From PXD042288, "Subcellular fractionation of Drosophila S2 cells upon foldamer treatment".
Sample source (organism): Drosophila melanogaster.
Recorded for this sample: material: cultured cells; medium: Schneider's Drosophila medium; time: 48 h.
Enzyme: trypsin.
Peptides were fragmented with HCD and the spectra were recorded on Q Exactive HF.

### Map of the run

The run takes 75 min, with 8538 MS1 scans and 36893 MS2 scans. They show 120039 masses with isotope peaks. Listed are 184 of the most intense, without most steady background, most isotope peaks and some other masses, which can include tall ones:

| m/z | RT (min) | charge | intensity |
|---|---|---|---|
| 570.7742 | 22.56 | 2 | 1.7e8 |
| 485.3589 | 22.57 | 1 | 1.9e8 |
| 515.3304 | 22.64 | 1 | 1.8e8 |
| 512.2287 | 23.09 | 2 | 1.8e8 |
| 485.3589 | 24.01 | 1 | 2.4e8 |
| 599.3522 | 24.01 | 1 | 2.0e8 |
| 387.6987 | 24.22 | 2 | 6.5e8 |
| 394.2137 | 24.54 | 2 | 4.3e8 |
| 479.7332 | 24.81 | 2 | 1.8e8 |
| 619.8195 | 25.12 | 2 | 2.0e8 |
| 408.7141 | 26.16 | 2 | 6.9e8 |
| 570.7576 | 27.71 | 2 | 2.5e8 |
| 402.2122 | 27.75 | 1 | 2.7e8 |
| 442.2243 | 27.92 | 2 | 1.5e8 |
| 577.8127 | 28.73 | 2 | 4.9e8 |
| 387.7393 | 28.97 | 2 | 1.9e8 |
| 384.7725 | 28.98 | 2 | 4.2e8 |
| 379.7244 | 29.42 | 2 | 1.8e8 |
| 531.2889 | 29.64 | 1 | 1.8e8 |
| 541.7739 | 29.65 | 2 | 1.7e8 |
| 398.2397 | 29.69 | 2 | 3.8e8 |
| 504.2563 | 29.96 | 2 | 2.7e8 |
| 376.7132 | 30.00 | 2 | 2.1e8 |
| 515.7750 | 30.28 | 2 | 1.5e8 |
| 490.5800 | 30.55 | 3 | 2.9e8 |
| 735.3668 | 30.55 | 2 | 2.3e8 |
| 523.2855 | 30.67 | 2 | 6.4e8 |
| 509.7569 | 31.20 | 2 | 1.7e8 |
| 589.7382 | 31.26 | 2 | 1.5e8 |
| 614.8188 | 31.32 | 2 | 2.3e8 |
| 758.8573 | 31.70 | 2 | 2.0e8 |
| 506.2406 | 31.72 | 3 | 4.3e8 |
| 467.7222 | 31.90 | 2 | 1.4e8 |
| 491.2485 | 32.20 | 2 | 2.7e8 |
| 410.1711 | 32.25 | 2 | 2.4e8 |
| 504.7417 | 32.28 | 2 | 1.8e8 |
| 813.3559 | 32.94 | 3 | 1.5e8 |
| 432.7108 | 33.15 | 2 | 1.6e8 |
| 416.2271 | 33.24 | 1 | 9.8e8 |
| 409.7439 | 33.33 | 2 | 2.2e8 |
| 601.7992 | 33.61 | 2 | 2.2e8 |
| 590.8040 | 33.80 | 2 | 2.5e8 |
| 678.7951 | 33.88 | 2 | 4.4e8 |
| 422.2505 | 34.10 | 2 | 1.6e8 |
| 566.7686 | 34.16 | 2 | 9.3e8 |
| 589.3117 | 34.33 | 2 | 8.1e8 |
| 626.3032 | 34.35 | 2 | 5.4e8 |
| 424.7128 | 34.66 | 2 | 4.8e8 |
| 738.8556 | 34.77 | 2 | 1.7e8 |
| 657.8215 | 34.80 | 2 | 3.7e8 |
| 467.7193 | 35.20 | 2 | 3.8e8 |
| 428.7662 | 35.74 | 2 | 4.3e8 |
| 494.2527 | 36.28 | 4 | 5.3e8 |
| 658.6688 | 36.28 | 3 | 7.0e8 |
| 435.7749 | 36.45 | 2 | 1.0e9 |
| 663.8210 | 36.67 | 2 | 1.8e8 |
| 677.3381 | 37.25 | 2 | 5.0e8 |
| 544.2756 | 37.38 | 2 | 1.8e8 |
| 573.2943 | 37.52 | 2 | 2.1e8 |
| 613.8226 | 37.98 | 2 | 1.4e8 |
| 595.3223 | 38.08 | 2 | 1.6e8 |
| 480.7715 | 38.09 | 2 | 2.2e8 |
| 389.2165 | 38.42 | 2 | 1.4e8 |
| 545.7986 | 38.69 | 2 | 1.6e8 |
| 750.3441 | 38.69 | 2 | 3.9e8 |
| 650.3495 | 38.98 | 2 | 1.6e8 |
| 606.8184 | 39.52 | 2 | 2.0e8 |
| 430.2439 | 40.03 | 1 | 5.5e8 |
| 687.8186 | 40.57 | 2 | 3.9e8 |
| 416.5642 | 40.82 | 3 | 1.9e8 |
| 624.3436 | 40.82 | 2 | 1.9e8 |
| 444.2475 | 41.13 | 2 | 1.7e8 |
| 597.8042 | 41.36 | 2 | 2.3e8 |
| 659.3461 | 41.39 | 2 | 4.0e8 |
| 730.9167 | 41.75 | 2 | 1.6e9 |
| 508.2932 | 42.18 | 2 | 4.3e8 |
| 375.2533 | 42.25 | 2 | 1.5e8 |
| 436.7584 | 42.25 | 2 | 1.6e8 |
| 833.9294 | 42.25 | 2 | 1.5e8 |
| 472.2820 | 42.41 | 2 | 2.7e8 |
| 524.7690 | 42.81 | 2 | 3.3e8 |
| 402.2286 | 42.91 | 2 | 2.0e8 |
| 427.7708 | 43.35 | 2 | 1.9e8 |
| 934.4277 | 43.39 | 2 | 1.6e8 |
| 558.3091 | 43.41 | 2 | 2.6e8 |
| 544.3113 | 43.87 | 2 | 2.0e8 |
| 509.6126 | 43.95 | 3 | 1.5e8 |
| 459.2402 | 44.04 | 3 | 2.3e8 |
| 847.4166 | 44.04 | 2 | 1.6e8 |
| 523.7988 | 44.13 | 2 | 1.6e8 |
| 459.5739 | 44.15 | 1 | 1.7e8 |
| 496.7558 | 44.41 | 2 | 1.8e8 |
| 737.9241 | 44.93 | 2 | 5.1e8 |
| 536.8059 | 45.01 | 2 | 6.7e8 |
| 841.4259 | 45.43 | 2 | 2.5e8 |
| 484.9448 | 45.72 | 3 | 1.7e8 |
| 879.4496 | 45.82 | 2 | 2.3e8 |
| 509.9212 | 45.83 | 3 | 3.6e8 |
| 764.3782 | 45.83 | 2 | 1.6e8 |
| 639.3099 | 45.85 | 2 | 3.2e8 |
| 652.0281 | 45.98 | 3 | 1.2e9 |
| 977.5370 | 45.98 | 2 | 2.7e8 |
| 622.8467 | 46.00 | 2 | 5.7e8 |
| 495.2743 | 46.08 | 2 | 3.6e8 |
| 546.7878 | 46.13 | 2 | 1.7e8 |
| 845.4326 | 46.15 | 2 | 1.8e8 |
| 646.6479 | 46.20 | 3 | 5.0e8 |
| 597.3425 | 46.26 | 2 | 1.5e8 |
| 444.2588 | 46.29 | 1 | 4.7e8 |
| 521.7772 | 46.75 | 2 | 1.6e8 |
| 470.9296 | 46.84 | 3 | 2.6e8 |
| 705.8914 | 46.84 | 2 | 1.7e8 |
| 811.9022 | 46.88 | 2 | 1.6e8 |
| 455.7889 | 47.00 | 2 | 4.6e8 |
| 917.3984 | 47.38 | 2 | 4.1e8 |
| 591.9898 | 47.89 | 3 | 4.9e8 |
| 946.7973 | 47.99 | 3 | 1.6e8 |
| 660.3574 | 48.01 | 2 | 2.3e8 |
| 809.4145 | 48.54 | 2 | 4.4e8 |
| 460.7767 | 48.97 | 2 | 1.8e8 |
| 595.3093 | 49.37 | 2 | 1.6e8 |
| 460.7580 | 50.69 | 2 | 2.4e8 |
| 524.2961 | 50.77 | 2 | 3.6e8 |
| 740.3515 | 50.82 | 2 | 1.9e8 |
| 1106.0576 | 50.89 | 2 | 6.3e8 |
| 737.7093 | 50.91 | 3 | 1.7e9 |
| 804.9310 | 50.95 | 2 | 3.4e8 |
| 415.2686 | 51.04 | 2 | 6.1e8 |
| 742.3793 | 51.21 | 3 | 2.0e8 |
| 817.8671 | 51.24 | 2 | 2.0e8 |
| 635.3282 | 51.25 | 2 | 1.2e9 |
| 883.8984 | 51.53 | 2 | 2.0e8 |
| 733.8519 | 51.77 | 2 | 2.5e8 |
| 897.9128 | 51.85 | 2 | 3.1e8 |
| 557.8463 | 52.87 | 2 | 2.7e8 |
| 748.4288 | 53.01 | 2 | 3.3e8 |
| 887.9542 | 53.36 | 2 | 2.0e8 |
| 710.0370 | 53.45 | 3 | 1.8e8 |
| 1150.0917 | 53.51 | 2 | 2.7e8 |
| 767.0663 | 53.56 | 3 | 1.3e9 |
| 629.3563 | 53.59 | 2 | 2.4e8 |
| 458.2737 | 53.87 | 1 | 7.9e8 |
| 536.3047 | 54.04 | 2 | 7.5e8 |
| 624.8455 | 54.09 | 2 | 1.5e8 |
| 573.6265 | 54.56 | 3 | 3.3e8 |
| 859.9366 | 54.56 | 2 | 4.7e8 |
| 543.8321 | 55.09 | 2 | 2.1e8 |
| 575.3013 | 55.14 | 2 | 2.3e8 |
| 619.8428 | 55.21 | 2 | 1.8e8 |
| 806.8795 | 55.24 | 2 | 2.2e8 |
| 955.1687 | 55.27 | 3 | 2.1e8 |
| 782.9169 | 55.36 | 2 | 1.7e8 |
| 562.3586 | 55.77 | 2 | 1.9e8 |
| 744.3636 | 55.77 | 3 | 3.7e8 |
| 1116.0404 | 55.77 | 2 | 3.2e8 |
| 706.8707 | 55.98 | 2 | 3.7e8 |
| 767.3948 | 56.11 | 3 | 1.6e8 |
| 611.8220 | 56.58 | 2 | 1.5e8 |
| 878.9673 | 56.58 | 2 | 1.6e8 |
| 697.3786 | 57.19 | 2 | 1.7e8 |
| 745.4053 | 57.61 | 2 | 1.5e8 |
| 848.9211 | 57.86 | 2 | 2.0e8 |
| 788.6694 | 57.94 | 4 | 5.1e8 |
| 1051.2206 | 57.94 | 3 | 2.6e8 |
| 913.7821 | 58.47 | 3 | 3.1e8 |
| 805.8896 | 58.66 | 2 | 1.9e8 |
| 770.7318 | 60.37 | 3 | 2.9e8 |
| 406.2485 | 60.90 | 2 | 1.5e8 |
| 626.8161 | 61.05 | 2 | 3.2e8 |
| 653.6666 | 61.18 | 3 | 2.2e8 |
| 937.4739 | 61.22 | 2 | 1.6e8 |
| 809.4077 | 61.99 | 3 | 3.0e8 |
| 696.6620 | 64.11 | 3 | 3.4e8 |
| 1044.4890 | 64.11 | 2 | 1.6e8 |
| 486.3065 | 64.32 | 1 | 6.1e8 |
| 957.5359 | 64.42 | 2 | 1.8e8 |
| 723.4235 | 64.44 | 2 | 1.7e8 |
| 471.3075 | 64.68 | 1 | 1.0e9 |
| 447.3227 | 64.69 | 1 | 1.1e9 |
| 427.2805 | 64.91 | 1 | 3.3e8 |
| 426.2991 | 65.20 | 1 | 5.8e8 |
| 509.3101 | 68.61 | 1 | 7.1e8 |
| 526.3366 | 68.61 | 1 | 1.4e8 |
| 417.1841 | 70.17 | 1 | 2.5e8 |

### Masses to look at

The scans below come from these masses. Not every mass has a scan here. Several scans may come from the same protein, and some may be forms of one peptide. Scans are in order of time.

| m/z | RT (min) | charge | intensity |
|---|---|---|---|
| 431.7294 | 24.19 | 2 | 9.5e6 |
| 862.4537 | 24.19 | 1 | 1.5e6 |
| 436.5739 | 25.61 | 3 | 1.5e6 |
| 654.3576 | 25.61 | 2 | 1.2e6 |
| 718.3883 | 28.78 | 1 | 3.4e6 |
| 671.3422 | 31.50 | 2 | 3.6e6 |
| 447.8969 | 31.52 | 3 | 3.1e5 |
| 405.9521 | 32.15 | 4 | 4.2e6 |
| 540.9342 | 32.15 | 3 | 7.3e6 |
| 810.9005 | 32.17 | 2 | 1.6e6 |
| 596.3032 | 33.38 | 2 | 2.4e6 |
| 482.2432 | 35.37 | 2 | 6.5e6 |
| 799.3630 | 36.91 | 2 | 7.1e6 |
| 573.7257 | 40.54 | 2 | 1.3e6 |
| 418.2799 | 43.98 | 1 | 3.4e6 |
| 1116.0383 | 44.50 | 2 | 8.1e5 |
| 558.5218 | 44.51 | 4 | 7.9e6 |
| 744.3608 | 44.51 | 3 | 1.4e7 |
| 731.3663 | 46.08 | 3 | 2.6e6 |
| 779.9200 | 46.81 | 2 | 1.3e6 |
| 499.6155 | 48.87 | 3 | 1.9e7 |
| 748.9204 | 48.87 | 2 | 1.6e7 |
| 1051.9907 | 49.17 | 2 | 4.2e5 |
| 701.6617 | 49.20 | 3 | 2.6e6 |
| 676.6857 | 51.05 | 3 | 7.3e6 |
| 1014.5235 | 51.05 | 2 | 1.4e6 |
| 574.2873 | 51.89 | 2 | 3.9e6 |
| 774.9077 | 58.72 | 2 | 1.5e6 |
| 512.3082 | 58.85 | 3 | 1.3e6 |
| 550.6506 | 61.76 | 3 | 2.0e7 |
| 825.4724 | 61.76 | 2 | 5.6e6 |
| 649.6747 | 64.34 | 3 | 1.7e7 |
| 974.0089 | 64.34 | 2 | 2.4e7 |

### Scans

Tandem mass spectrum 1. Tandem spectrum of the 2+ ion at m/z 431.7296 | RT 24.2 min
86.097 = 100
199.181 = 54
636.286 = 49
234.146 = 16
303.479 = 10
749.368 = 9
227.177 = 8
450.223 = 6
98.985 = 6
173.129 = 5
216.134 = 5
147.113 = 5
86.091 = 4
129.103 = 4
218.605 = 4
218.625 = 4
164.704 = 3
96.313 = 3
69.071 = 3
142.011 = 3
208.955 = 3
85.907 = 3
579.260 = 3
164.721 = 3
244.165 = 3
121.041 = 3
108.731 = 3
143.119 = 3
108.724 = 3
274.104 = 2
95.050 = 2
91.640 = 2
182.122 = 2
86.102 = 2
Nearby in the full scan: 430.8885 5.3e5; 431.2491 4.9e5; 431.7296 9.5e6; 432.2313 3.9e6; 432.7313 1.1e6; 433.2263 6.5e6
Call: IIGESESK, 0.99
Labelled peaks:
86.10  Imm-L/I
129.10  y1-H2O
147.11  y1
199.18  a2
216.13  y2-H2O
227.18  b2
234.15  y2
274.10  int. GES
450.22  y4
579.26  y5
636.29  y6
749.37  y7

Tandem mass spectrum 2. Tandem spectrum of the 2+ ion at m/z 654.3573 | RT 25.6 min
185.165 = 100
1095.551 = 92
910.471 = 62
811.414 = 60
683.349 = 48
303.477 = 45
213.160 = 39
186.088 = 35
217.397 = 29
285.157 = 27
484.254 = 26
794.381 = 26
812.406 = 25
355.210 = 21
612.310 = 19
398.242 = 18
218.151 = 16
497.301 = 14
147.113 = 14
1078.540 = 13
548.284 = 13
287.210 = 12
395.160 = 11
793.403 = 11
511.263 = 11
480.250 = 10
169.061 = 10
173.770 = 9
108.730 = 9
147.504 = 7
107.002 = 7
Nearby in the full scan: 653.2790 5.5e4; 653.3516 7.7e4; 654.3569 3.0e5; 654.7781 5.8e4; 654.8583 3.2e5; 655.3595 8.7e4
Call: LVGQVQAQEHAK, 0.99
Labelled peaks:
147.11  y1
185.17  a2
186.09  int. GQ
213.16  b2
218.15  y2
285.16  int. VGQ
355.21  y3
398.24  b4
484.25  y4
497.30  b5
511.26  y9-NH3++
548.28  y10++
612.31  y5
683.35  y6
793.40  y7-H2O
794.38  y7-NH3
811.41  y7
910.47  y8
1078.54  y10-NH3
1095.55  y10

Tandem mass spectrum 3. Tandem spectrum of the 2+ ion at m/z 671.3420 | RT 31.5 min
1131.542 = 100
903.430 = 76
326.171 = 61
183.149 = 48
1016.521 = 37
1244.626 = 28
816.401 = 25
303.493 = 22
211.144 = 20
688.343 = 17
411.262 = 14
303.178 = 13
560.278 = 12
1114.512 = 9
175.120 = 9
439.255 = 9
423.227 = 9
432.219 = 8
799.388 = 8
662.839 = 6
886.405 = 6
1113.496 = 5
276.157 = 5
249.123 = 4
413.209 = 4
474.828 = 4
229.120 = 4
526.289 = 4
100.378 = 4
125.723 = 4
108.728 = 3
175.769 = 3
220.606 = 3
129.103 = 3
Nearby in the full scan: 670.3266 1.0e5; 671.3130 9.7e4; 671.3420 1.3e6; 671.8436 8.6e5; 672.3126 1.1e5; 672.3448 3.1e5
Call: PLDLSQQQEQR, 0.99
Labelled peaks:
175.12  y1
183.15  a2
211.14  b2
229.12  int. LD
303.18  y2
326.17  b3
411.26  a4
432.22  y3
439.26  b4
526.29  b5
560.28  y4
688.34  y5
816.40  y6
886.41  y7-NH3
903.43  y7
1016.52  y8
1114.51  y9-NH3
1131.54  y9
1244.63  y10

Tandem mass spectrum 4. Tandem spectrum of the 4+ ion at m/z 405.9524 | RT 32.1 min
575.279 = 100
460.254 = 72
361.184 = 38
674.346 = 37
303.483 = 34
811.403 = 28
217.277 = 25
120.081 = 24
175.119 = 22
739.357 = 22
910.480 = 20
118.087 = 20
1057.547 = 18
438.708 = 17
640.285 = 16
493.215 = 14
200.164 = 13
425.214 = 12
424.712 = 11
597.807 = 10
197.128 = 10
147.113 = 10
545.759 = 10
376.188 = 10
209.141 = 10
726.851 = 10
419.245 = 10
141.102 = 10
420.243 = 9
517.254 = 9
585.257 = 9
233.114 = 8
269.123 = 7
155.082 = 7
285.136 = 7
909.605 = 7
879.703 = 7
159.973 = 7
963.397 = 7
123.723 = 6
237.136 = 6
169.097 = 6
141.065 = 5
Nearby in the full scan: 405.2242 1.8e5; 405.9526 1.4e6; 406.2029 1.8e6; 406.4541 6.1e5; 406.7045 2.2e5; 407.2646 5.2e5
Call: APGNSHFVHVDVGER, 0.99
Labelled peaks:
120.08  Imm-F
141.10  a2
155.08  int. PG
169.10  b2
175.12  y1
209.14  int. VH-CO
237.14  int. VH
269.12  int. PGN
285.14  int. HF
361.18  y3
460.25  y4
493.22  int. PGNSH
517.25  y14+++
575.28  y5
597.81  y10++
640.29  int. PGNSHF
674.35  y6
726.85  y13++
811.40  y7
910.48  y8
1057.55  y9

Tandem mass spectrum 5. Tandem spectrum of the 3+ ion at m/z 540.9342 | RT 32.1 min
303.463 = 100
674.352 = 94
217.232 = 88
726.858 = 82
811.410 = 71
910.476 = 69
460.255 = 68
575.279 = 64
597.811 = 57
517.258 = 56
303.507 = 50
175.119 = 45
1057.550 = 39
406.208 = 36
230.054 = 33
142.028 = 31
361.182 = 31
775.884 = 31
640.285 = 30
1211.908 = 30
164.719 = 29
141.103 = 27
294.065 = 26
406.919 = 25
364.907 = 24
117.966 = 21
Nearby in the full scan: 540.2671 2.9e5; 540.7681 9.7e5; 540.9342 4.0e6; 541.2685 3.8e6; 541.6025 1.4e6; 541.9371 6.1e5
Same neutral mass as scan 4, at another charge and at about the same time. Shared peaks include that scan's y5, y6, y7, y8, y9, y10++, y13++ and y14+++.
Call: APGNSHFVHVDVGER, 0.99
Labelled peaks:
141.10  a2
175.12  y1
361.18  y3
406.21  y7++
460.26  y4
517.26  y14+++
575.28  y5
597.81  y10++
640.29  int. PGNSHF
674.35  y6
726.86  y13++
811.41  y7
910.48  y8
1057.55  y9

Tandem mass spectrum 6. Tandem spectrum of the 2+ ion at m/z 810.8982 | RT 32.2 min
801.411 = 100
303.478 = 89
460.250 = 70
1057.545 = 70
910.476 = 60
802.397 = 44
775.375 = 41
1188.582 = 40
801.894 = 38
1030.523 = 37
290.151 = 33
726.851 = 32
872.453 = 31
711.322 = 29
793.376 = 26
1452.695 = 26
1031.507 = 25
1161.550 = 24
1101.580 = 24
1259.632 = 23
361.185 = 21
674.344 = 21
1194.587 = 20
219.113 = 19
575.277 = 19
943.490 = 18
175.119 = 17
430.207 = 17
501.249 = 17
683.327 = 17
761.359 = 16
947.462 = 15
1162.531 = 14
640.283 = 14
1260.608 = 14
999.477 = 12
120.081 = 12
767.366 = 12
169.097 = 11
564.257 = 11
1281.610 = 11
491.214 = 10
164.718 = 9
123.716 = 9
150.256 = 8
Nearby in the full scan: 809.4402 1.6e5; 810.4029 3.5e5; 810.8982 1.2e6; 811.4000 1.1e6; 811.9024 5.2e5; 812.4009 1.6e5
The same neutral mass as scan 5, in a different charge state and at about the same time. Shared peaks include that scan's y1, y3, y4, y5, y6, y8, y9 and y13++.
Call: APGNSHFVHVDVGER, 0.99
Labelled peaks:
120.08  Imm-F
169.10  b2
175.12  y1
361.19  y3
460.25  y4
564.26  b6
575.28  y5
640.28  int. PGNSHF
674.34  y6
683.33  a7
711.32  b7
726.85  y13++
775.38  y14++
793.38  b8-NH3
801.89  precursor-H2O++
802.40  precursor-NH3++
910.48  y8
947.46  b9
1057.55  y9
1161.55  b11
1194.59  y10
1260.61  b12
1281.61  y11
1452.70  y13

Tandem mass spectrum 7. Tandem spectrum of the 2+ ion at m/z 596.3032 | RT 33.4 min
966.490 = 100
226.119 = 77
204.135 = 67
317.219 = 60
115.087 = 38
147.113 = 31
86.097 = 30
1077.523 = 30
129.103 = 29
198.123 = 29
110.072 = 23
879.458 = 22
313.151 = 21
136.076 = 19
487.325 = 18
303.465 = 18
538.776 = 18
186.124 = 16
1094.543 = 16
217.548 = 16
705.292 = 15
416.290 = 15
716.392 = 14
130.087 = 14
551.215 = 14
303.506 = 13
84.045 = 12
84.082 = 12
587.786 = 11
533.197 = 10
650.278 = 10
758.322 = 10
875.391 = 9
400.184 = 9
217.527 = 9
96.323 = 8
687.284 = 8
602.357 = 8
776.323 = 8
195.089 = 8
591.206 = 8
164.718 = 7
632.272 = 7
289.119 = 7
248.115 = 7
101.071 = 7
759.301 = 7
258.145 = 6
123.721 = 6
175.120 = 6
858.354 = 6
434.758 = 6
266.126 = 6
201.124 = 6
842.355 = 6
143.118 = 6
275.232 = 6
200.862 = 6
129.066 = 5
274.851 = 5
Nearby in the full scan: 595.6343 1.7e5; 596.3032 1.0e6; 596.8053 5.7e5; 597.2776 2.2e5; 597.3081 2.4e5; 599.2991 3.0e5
Call: PQSYNDAVLGK, 0.99
Labelled peaks:
84.05  Imm-Q-NH3
84.08  Imm-K-NH3
86.10  Imm-L/I
101.07  Imm-Q
129.10  y1-H2O
130.09  y1-NH3
136.08  Imm-Y
147.11  y1
186.12  y2-H2O
198.12  a2
204.14  y2
226.12  b2
313.15  b3
317.22  y3
400.18  int. NDAV
416.29  y4
487.33  y5
538.78  y10-H2O++
587.79  precursor-NH3++
602.36  y6
716.39  y7
759.30  b7-NH3
776.32  b7
875.39  b8
879.46  y8
966.49  y9
1077.52  y10-NH3
1094.54  y10

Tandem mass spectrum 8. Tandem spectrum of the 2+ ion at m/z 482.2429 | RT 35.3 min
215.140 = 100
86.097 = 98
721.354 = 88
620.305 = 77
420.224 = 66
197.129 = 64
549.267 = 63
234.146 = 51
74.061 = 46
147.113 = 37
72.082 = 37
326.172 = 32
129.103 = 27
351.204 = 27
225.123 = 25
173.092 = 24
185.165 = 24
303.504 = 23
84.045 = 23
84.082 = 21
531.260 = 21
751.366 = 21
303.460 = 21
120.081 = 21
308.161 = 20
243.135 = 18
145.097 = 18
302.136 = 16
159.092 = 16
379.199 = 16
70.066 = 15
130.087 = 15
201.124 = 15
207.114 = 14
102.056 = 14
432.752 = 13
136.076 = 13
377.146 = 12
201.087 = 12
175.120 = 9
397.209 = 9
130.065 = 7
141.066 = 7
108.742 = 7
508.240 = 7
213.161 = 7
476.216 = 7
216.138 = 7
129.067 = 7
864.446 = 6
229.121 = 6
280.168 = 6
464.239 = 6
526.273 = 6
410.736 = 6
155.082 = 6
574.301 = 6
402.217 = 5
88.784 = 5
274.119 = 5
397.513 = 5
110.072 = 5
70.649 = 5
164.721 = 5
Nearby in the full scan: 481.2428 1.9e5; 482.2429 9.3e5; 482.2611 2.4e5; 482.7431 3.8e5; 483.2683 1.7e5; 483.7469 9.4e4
Call: ELTAEWSK, 0.99
Labelled peaks:
74.06  Imm-T
84.05  Imm-E-H2O
84.08  Imm-K-NH3
86.10  Imm-L/I
102.06  a1
129.10  y1-H2O
130.09  y1-NH3
145.10  int. TA-CO
147.11  y1
155.08  int. TA-H2O
159.09  Imm-W
173.09  int. TA
201.09  int. AE
215.14  a2
225.12  b2-H2O
234.15  y2
243.14  b2
274.12  int. WS
302.14  int. TAE
326.17  b3-H2O
397.21  b4-H2O
402.22  y3-H2O
420.22  y3
531.26  y4-H2O
549.27  y4
620.31  y5
721.35  y6

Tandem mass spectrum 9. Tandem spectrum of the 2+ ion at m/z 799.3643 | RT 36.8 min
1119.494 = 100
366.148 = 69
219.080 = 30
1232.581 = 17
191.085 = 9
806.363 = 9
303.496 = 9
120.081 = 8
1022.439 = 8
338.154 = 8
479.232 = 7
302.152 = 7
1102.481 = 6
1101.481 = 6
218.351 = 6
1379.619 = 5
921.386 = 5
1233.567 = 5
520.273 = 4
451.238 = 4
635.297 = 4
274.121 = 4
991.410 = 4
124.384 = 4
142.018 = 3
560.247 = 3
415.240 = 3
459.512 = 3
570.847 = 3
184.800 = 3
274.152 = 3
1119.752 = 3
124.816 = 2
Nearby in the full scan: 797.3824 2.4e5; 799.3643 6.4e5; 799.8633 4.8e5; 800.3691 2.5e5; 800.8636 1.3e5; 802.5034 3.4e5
Call: M[Oxidation]AFLPTDGNDAQSSK, 0.99
Labelled peaks:
120.08  Imm-F
191.09  a2
219.08  b2
302.15  b3-CH4SO
338.15  a3
366.15  b3
451.24  a4
479.23  b4
520.27  y5
560.25  y11++
635.30  y6
806.36  y8
921.39  y9
1022.44  y10
1101.48  y11-H2O
1102.48  y11-H2O iso1
1119.49  y11
1232.58  y12

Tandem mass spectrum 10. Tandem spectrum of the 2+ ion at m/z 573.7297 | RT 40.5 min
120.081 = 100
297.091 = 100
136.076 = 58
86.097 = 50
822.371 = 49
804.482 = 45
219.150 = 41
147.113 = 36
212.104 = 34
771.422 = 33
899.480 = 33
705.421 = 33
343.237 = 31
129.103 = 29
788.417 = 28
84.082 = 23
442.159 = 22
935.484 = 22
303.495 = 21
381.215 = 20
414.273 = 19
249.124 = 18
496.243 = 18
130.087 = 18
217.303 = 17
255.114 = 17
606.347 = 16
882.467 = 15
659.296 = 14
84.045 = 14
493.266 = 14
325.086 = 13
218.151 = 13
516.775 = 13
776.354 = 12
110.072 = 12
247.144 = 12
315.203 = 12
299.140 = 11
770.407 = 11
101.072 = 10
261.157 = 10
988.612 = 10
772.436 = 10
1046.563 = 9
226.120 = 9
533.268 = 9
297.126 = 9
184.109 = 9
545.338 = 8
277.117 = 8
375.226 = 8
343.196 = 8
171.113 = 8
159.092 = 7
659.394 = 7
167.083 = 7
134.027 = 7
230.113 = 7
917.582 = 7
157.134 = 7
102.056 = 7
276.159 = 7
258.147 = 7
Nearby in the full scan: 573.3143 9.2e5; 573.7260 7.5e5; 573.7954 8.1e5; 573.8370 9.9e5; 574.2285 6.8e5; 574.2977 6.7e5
Call: C[+58.0055]YYYDYAK, 0.90
Labelled peaks:
84.08  Imm-K-NH3
129.10  y1-H2O
130.09  y1-NH3
134.03  a1
136.08  Imm-Y
147.11  y1
218.15  y2
297.09  a2
325.09  b2
381.22  y3
442.16  int. YYD
496.24  y4
822.37  y6
Likely co-fragmented peptide: ASAIVVITTSGK (2+), giving b3 230.11, y5 493.27, y6 606.35, y7 705.42, y8 804.48, y10 988.61

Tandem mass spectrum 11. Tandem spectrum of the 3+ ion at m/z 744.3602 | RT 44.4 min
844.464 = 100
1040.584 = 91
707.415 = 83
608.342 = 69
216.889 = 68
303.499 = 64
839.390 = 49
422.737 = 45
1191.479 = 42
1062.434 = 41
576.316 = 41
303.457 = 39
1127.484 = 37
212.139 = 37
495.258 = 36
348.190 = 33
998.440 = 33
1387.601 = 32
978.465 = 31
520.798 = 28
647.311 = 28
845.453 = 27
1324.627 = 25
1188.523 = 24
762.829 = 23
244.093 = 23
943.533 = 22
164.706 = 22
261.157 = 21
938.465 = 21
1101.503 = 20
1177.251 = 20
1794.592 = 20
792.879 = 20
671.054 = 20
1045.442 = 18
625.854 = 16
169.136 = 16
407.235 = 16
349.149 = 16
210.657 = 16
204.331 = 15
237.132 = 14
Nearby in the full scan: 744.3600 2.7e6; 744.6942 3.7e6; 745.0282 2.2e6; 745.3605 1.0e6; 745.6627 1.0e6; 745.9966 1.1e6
Call: KM[Oxidation]EELENGDEPVHVLFSGGK, 0.99
Labelled peaks:
212.14  b2-CH4SO
237.13  int. VH
244.09  int. EN
261.16  y3
348.19  y4
349.15  int. FSGG
422.74  y8++
495.26  y5
520.80  y10++
576.32  y11-H2O++
608.34  y6
647.31  b5
707.42  y7
762.83  b13++
792.88  y15++
844.46  y8
943.53  y9
978.47  y18++
998.44  b9-CH4SO
1040.58  y10
1062.43  b9
1127.48  b10-CH4SO
1191.48  b10
1324.63  y13-NH3
1387.60  b12

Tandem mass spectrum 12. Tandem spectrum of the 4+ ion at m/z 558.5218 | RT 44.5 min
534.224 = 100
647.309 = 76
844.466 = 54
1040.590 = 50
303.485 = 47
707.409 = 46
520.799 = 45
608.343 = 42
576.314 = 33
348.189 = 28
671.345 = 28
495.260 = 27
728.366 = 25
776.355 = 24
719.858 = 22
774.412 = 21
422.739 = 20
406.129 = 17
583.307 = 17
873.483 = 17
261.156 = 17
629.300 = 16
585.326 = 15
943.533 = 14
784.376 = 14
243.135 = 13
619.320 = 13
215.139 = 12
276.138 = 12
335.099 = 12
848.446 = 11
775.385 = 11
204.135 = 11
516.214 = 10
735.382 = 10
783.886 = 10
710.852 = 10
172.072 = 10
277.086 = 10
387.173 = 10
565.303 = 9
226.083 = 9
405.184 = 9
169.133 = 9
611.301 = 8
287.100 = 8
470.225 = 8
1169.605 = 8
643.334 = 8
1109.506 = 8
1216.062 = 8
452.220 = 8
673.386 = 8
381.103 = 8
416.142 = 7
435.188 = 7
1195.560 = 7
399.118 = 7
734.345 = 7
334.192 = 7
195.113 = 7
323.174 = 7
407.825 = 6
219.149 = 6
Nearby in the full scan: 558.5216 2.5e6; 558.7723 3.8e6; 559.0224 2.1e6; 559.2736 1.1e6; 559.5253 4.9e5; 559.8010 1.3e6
The same neutral mass as scan 11, in a different charge state and at about the same time. Shared peaks include that scan's y5, y6, y7, y8, y8++, y9, y10 and y10++.
Call: KM[Oxidation]EELENGDEPVHVLFSGGK, 0.99
Labelled peaks:
172.07  int. NG
204.14  y2
215.14  int. EL-CO
243.14  int. EL
261.16  y3
276.14  b2
277.09  int. M[Oxidation]E
287.10  int. NGD
348.19  y4
387.17  b3-H2O
405.18  b3
406.13  int. M[Oxidation]EE
416.14  int. ENGD
422.74  y8++
470.23  b4-CH4SO
495.26  y5
516.21  b4-H2O
520.80  y10++
534.22  b4
576.31  y11-H2O++
583.31  b5-CH4SO
585.33  y11++
608.34  y6
629.30  b5-H2O
647.31  b5
671.35  y13++
707.41  y7
719.86  y14-NH3++
728.37  y14++
776.36  b6
783.89  y15-H2O++
784.38  y15-NH3++
844.47  y8
943.53  y9
1040.59  y10

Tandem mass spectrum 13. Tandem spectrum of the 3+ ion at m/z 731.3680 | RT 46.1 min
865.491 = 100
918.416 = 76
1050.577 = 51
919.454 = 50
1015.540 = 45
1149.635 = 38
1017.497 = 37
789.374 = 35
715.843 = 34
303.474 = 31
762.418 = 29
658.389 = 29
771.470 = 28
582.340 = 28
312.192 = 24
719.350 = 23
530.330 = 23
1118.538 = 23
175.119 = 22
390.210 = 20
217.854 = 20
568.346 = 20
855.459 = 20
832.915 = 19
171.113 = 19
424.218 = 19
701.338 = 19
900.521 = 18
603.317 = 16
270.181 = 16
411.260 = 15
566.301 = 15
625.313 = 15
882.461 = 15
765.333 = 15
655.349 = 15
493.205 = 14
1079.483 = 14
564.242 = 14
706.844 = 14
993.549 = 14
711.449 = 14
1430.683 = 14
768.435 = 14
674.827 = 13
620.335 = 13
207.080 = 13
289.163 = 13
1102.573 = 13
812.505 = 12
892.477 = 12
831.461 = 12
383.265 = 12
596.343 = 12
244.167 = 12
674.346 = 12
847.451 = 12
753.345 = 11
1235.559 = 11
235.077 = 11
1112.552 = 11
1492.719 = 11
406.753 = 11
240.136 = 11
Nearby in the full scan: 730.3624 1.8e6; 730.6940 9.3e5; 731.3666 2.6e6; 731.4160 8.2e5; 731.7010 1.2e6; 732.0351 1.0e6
Call: AAPAP[Oxidation]AAPVPGGTTVEDDEALAR, 0.30
Labelled peaks:
175.12  y1
240.14  b3
424.22  b5
566.30  b7
674.35  y6
706.84  y14-H2O++
715.84  y14++
762.42  b9
789.37  y7
918.42  y8
1017.50  y9
1118.54  y10
1430.68  y14

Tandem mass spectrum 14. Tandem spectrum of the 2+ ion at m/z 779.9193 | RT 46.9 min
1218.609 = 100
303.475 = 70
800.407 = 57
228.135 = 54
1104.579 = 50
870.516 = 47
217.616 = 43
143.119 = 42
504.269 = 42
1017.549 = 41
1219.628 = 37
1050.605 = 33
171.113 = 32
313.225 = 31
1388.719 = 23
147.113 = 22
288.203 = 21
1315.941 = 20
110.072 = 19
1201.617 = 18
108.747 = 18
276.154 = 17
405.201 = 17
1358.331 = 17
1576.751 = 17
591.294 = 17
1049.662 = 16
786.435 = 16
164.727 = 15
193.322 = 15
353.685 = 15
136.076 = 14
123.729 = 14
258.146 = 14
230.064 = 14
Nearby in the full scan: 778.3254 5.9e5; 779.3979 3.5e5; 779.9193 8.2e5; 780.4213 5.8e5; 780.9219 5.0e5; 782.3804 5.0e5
Call: AVGINSGETLIVEEK, 0.99
Labelled peaks:
143.12  a2
147.11  y1
171.11  b2
228.14  b3
258.15  y2-H2O
276.15  y2
405.20  y3
504.27  y4
1017.55  y9
1104.58  y10
1218.61  y11
1388.72  y13

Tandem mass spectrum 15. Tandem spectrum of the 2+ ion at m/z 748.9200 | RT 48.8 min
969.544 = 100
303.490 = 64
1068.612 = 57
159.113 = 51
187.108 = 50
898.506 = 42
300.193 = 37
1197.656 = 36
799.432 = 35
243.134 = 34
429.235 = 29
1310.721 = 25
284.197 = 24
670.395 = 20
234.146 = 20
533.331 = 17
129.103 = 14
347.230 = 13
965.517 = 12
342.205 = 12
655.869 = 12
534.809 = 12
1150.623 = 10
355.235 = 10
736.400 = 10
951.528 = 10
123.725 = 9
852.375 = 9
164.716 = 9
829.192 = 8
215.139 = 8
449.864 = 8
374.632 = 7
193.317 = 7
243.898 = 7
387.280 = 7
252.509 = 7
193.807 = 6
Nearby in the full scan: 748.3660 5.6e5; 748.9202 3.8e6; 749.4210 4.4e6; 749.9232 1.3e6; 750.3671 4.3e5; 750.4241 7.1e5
Call: SVLEVAVEHSVLSK, 0.99
Labelled peaks:
129.10  y1-H2O
159.11  a2
187.11  b2
215.14  int. LE-CO
234.15  y2
243.13  int. LE
300.19  b3
342.21  int. VLE
347.23  y3
429.24  b4
533.33  y5
534.81  y10++
655.87  y12++
670.40  y6
799.43  y7
898.51  y8
951.53  y9-H2O
969.54  y9
1068.61  y10
1150.62  b11
1197.66  y11
1310.72  y12

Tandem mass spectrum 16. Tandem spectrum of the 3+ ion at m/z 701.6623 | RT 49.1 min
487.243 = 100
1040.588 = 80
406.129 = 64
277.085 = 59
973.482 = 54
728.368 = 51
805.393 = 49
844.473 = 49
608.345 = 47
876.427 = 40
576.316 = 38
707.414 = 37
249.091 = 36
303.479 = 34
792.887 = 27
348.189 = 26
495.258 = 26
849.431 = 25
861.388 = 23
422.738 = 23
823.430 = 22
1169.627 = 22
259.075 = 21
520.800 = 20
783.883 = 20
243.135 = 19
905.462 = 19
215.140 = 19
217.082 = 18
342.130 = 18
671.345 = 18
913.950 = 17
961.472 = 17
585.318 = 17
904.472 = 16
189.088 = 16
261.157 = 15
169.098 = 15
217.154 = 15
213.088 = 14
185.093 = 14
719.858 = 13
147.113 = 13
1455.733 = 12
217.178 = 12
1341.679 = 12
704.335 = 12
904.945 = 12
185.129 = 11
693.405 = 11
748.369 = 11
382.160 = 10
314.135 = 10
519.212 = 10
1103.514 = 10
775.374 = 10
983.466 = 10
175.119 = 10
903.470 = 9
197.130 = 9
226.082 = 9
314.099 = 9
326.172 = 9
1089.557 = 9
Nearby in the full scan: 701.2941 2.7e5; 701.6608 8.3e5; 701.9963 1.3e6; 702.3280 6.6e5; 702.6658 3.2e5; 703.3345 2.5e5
Compared with scan 12, this peptide measures about 128.09 Da lighter. The peaks in common include that scan's y7, y8, y8++, y10, y10++, y11++, y13++ and y14++. Moved by the same mass: that scan's b3 to 277.09 (b2 here), b4 to 406.13 (b3 here), b5 to 519.21 (b4 here).
Call: M[Oxidation]EELENGDEPVHVLFSGGK, 0.99
Labelled peaks:
147.11  y1
197.13  int. PV
213.09  b2-CH4SO
215.14  int. EL-CO
243.14  int. EL
249.09  a2
259.08  b2-H2O
261.16  y3
277.09  b2
326.17  int. EPV
342.13  b3-CH4SO
348.19  y4
406.13  b3
422.74  y8++
495.26  y5
519.21  b4
520.80  y10++
576.32  y11-H2O++
585.32  y11++
608.35  y6
671.35  y13++
693.41  int. PVHVLF
707.41  y7
719.86  y14-NH3++
728.37  y14++
783.88  y15-H2O++
792.89  y15++
844.47  y8
849.43  y16++
904.95  y17-H2O++
913.95  y17++
1040.59  y10
1169.63  y11
1341.68  y13
1455.73  y14

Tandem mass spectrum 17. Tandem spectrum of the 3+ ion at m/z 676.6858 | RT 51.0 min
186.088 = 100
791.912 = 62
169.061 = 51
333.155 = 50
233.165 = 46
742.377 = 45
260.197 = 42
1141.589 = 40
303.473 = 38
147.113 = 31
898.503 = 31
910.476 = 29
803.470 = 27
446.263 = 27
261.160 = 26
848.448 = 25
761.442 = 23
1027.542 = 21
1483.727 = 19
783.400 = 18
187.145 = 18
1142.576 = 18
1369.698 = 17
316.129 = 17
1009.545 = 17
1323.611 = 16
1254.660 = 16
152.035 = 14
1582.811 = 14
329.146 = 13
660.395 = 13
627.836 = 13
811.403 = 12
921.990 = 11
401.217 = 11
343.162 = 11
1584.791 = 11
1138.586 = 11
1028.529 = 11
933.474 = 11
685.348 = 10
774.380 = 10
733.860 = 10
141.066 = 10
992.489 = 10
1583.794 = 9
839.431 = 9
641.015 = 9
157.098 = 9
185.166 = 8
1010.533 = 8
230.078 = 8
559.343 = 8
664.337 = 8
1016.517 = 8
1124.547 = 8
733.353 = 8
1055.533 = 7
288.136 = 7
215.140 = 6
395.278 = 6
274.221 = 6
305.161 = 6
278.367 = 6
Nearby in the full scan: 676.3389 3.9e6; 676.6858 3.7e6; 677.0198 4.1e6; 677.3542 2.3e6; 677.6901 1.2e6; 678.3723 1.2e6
Call: GQFIVNDLNEHTTLGELK, 0.99
Labelled peaks:
147.11  y1
169.06  b2-NH3
186.09  b2
187.15  int. TL-CO
215.14  int. TL
230.08  int. ND
233.17  int. FI-CO
260.20  y2
261.16  int. FI
305.16  a3
316.13  b3-NH3
329.15  int. VND
333.16  b3
343.16  int. NDL
446.26  y4
559.34  y5
627.84  y11++
660.40  y6
685.35  y12++
733.86  y13-NH3++
742.38  y13++
761.44  y7
774.38  b7
783.40  y14-NH3++
791.91  b14++
811.40  b15-H2O++
839.43  y15-H2O++
848.45  y15++
898.50  y8
921.99  y16++
1009.55  y9-H2O
1010.53  y9-NH3
1027.54  y9
1124.55  y10-NH3
1141.59  y10
1254.66  y11
1369.70  y12
1483.73  y13
1582.81  b14

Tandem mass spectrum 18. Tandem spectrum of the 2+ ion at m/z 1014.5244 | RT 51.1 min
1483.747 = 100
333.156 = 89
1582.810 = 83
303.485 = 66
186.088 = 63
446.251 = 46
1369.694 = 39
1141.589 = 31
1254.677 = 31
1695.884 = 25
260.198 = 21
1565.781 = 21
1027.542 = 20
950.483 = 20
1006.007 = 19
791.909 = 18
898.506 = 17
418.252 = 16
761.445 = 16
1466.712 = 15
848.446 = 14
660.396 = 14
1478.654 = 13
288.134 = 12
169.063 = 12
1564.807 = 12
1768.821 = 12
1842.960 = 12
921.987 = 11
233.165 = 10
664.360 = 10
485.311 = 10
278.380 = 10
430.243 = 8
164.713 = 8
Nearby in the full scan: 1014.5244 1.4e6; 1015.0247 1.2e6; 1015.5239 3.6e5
Same neutral mass as scan 17, at another charge and at about the same time. Recurring here: that scan's y8, y9, y10, y11, y12, y13, y15++ and y16++.
Call: GQFIVNDLNEHTTLGELK, 0.99
Labelled peaks:
169.06  b2-NH3
186.09  b2
260.20  y2
333.16  b3
660.40  y6
761.45  y7
791.91  b14++
848.45  y15++
898.51  y8
921.99  y16++
1006.01  precursor-NH3++
1027.54  y9
1141.59  y10
1254.68  y11
1369.69  y12
1466.71  y13-NH3
1483.75  y13
1564.81  y14-H2O
1565.78  b14-NH3
1582.81  b14
1695.88  y15
1842.96  y16

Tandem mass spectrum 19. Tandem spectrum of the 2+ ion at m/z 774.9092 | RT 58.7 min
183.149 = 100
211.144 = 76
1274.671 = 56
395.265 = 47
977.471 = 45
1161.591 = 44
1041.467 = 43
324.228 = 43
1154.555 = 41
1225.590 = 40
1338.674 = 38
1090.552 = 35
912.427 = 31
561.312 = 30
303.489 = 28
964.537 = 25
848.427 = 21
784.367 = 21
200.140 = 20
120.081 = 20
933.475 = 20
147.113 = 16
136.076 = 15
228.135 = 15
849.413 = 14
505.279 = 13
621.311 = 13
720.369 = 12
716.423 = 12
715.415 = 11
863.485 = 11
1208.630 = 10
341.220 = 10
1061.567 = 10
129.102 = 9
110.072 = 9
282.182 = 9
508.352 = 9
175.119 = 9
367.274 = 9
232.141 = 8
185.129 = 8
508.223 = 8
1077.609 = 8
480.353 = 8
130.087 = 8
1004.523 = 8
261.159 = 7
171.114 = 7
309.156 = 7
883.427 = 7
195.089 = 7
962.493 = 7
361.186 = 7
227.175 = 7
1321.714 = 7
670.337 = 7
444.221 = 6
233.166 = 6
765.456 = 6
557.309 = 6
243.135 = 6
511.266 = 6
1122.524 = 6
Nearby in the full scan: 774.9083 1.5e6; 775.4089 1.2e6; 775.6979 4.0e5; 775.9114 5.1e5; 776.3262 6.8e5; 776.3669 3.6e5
Call: PILALEQYIM[Oxidation]EGR, 0.99
Labelled peaks:
136.08  Imm-Y
175.12  y1
183.15  a2
185.13  int. LA
211.14  b2
227.18  int. IL
232.14  y2
243.14  int. LE
324.23  b3
361.19  y3
367.27  a4
395.27  b4
444.22  y4-CH4SO
480.35  a5
508.22  y4
508.35  b5
557.31  y5-CH4SO
621.31  y5
720.37  y6-CH4SO
765.46  b7
784.37  y6
848.43  y7-CH4SO
912.43  y7
977.47  y8-CH4SO
1041.47  y8
1090.55  y9-CH4SO
1154.56  y9
1161.59  y10-CH4SO
1225.59  y10
1274.67  y11-CH4SO
1338.67  y11

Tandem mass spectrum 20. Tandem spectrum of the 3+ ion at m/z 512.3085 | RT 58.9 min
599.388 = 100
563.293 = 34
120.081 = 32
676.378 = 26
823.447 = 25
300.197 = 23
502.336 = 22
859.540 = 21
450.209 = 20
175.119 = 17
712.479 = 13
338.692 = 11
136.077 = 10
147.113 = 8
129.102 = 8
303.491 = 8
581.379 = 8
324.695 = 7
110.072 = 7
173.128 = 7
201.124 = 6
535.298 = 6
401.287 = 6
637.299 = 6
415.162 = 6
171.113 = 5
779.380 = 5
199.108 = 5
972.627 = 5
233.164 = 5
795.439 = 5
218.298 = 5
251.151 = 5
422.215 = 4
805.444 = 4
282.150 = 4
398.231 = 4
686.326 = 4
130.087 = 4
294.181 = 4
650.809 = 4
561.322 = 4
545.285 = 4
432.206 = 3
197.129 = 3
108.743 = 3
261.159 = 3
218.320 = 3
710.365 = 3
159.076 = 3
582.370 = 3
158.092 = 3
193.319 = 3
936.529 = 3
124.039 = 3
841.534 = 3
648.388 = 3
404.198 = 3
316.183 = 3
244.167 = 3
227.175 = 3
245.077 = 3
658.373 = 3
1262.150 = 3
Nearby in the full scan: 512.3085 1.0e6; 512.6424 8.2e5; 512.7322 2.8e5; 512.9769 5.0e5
Call: PNTHLIFLPTLLR, 0.99
Labelled peaks:
110.07  Imm-H
120.08  Imm-F
158.09  y1-NH3
171.11  int. PT-CO
175.12  y1
199.11  int. PT
227.18  int. LI
233.16  int. IF-CO
251.15  int. HL
261.16  int. IF
282.15  b5++
300.20  y5++
338.69  b6++
401.29  y3
422.22  a4
450.21  b4
502.34  y4
535.30  a5
545.29  b5-H2O
563.29  b5
581.38  y5-H2O
599.39  y5
648.39  a6
658.37  b6-H2O
676.38  b6
712.48  y6
823.45  b7
841.53  y7-H2O
859.54  y7
936.53  b8
972.63  y8

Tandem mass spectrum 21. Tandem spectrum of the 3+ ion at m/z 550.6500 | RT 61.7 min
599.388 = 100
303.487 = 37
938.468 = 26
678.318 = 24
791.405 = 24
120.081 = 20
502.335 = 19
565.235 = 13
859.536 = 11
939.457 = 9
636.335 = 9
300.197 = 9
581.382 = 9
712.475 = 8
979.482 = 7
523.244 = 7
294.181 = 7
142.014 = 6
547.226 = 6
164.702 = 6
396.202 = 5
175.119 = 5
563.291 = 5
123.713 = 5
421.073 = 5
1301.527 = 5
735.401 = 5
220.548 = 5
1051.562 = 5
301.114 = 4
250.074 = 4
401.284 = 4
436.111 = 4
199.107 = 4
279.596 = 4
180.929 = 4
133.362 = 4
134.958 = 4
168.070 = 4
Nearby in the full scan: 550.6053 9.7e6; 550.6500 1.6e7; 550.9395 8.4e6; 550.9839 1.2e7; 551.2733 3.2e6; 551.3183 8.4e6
Relative to scan 20, the neutral mass is about 115.02 Da heavier. Recurring here: scan 20's y1, y3, y4, y5, y5++, y6 and y7. Shifted by that mass, divided by the ion's charge: scan 20's b4 to 565.24 (b5 here), b5 to 678.32 (b6 here), b6 to 791.41 (b7 here), b6++ to 396.20 (b7++ here), b7 to 938.47 (b8 here).
Call: DPNTHLIFLPTLLR, 0.99
Labelled peaks:
120.08  Imm-F
175.12  y1
199.11  int. PT
300.20  y5++
396.20  b7++
401.28  y3
502.34  y4
547.23  b5-H2O
563.29  int. PNTHL
565.24  b5
581.38  y5-H2O
599.39  y5
678.32  b6
712.48  y6
791.41  b7
859.54  y7
938.47  b8
1051.56  b9

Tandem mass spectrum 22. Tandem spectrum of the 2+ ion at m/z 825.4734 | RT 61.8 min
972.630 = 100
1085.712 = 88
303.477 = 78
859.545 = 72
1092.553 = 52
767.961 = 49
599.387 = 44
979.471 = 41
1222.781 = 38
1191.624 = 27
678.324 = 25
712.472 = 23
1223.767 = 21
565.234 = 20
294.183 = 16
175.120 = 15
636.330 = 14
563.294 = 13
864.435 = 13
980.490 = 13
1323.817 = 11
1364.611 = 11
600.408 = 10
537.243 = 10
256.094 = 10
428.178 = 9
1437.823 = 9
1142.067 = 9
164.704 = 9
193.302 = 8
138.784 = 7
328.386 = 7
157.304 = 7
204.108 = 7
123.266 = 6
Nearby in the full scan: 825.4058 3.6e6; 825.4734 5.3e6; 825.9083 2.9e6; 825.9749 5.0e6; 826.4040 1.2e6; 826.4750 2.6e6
The same neutral mass as scan 21, in a different charge state and at about the same time. Recurring here: scan 21's b5, b6, y1, y5, y6 and y7.
Call: DPNTHLIFLPTLLR, 0.99
Labelled peaks:
175.12  y1
428.18  b4
537.24  a5
563.29  int. PNTHL
565.23  b5
599.39  y5
678.32  b6
712.47  y6
767.96  y13++
859.55  y7
972.63  y8
1085.71  y9
1222.78  y10
1323.82  y11

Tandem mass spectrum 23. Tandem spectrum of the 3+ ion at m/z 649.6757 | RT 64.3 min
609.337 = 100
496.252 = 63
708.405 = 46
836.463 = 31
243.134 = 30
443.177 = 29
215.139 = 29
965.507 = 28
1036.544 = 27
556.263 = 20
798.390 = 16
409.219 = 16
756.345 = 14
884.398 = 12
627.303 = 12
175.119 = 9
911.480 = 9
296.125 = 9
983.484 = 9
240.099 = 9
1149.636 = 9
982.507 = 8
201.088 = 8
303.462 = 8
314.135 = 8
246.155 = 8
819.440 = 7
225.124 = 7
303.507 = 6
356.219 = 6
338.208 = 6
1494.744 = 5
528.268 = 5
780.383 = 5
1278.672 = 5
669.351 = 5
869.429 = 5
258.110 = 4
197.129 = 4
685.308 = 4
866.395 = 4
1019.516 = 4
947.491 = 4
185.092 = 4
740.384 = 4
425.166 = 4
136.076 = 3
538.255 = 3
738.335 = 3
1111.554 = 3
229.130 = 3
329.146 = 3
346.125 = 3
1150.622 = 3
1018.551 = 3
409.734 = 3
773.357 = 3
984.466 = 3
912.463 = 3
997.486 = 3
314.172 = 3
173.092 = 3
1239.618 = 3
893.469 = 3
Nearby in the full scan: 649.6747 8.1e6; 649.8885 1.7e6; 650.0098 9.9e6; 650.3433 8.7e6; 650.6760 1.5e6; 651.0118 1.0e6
Call: ELLPSEELAEQVLSYAR, 0.99
Labelled peaks:
136.08  Imm-Y
173.09  int. AE-CO
175.12  y1
185.09  int. PS
201.09  int. AE
215.14  a2
225.12  b2-H2O
229.13  y2-NH3
240.10  int. EQ-H2O
243.13  b2
246.16  y2
258.11  int. EQ
296.13  int. PSE-H2O
314.14  int. PSE
314.17  int. ELA
329.15  int. AEQ
338.21  b3-H2O
346.13  int. SEE
356.22  b3
409.22  y3
409.73  y7-H2O++
443.18  int. PSEE
496.25  y4
556.26  int. PSEEL
609.34  y5
627.30  int. PSEELA
669.35  b6
708.41  y6
780.38  b7-H2O
798.39  b7
819.44  y7-NH3
836.46  y7
893.47  b8-H2O
911.48  b8
947.49  y8-H2O
965.51  y8
982.51  b9
1019.52  y9-NH3
1036.54  y9
1111.55  b10
1149.64  y10
1239.62  b11
1278.67  y11
1494.74  y13

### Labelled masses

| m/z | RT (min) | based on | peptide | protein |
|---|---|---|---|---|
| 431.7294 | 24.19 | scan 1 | IIGESESK | Rpn12 |
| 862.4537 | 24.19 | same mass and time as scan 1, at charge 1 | IIGESESK | Rpn12 |
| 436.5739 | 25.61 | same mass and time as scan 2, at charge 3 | LVGQVQAQEHAK | Yod1 |
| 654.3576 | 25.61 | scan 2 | LVGQVQAQEHAK | Yod1 |
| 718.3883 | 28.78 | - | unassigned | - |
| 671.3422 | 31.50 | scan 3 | PLDLSQQQEQR | Yod1 |
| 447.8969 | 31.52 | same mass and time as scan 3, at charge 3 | PLDLSQQQEQR | Yod1 |
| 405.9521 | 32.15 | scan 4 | APGNSHFVHVDVGER | Thioredoxin domain-containing protein 17 (Q9VMQ9) |
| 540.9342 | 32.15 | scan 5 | APGNSHFVHVDVGER | Thioredoxin domain-containing protein 17 (Q9VMQ9) |
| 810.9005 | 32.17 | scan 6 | APGNSHFVHVDVGER | Thioredoxin domain-containing protein 17 (Q9VMQ9) |
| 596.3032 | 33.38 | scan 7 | PQSYNDAVLGK | Yod1 |
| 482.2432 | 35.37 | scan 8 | ELTAEWSK | Rpn12 |
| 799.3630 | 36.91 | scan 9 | M[Oxidation]AFLPTDGNDAQSSK | Rpn12 |
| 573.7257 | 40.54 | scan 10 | C[+58.0055]YYYDYAK | Rpn12 |
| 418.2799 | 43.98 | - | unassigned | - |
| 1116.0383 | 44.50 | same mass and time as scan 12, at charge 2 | KM[Oxidation]EELENGDEPVHVLFSGGK | Thioredoxin domain-containing protein 17 (Q9VMQ9) |
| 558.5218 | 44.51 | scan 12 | KM[Oxidation]EELENGDEPVHVLFSGGK | Thioredoxin domain-containing protein 17 (Q9VMQ9) |
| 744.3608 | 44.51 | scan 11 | KM[Oxidation]EELENGDEPVHVLFSGGK | Thioredoxin domain-containing protein 17 (Q9VMQ9) |
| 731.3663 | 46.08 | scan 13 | AAPAP[Oxidation]AAPVPGGTTVEDDEALAR (only a guess) | Yod1, if the peptide is right |
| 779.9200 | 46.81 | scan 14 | AVGINSGETLIVEEK | Yod1 |
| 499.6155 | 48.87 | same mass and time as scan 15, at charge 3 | SVLEVAVEHSVLSK | Rpn12 |
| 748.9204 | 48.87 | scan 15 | SVLEVAVEHSVLSK | Rpn12 |
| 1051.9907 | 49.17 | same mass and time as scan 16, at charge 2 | M[Oxidation]EELENGDEPVHVLFSGGK | Thioredoxin domain-containing protein 17 (Q9VMQ9) |
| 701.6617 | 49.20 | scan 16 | M[Oxidation]EELENGDEPVHVLFSGGK | Thioredoxin domain-containing protein 17 (Q9VMQ9) |
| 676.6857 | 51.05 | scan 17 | GQFIVNDLNEHTTLGELK | Yod1 |
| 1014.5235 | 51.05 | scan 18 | GQFIVNDLNEHTTLGELK | Yod1 |
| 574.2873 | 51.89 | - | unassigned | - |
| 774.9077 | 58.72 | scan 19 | PILALEQYIM[Oxidation]EGR | Rpn12 |
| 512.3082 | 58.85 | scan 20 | PNTHLIFLPTLLR | Thioredoxin domain-containing protein 17 (Q9VMQ9) |
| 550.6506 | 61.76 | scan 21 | DPNTHLIFLPTLLR | Thioredoxin domain-containing protein 17 (Q9VMQ9) |
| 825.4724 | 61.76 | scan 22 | DPNTHLIFLPTLLR | Thioredoxin domain-containing protein 17 (Q9VMQ9) |
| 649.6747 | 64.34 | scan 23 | ELLPSEELAEQVLSYAR | Rpn12 |
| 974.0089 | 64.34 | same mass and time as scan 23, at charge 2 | ELLPSEELAEQVLSYAR | Rpn12 |

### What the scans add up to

- Scans 1, 8, 9, 10, 15, 19 and 23: 7 peptides of 26S proteasome non-ATPase regulatory subunit 8 (Rpn12, Q9V436). These scans cover residues 10-17, 39-53, 61-74, 88-103, 143-155 and 242-258 of its 264 residues.
- Scans 2, 3, 7, 14, 17 and 18: 5 peptides of Ubiquitin thioesterase Otu1 (Yod1, Q9VRJ9). These scans cover residues 14-31, 55-65, 69-83, 194-204 and 326-337 of its 347 residues. Scan 13 may belong here too.
- Scans 4, 5, 6, 11, 12, 16, 20, 21 and 22: 5 peptides of Thioredoxin domain-containing protein 17 (cl, Q9VMQ9). These scans cover residues 16-35, 60-74 and 87-100 of its 126 residues.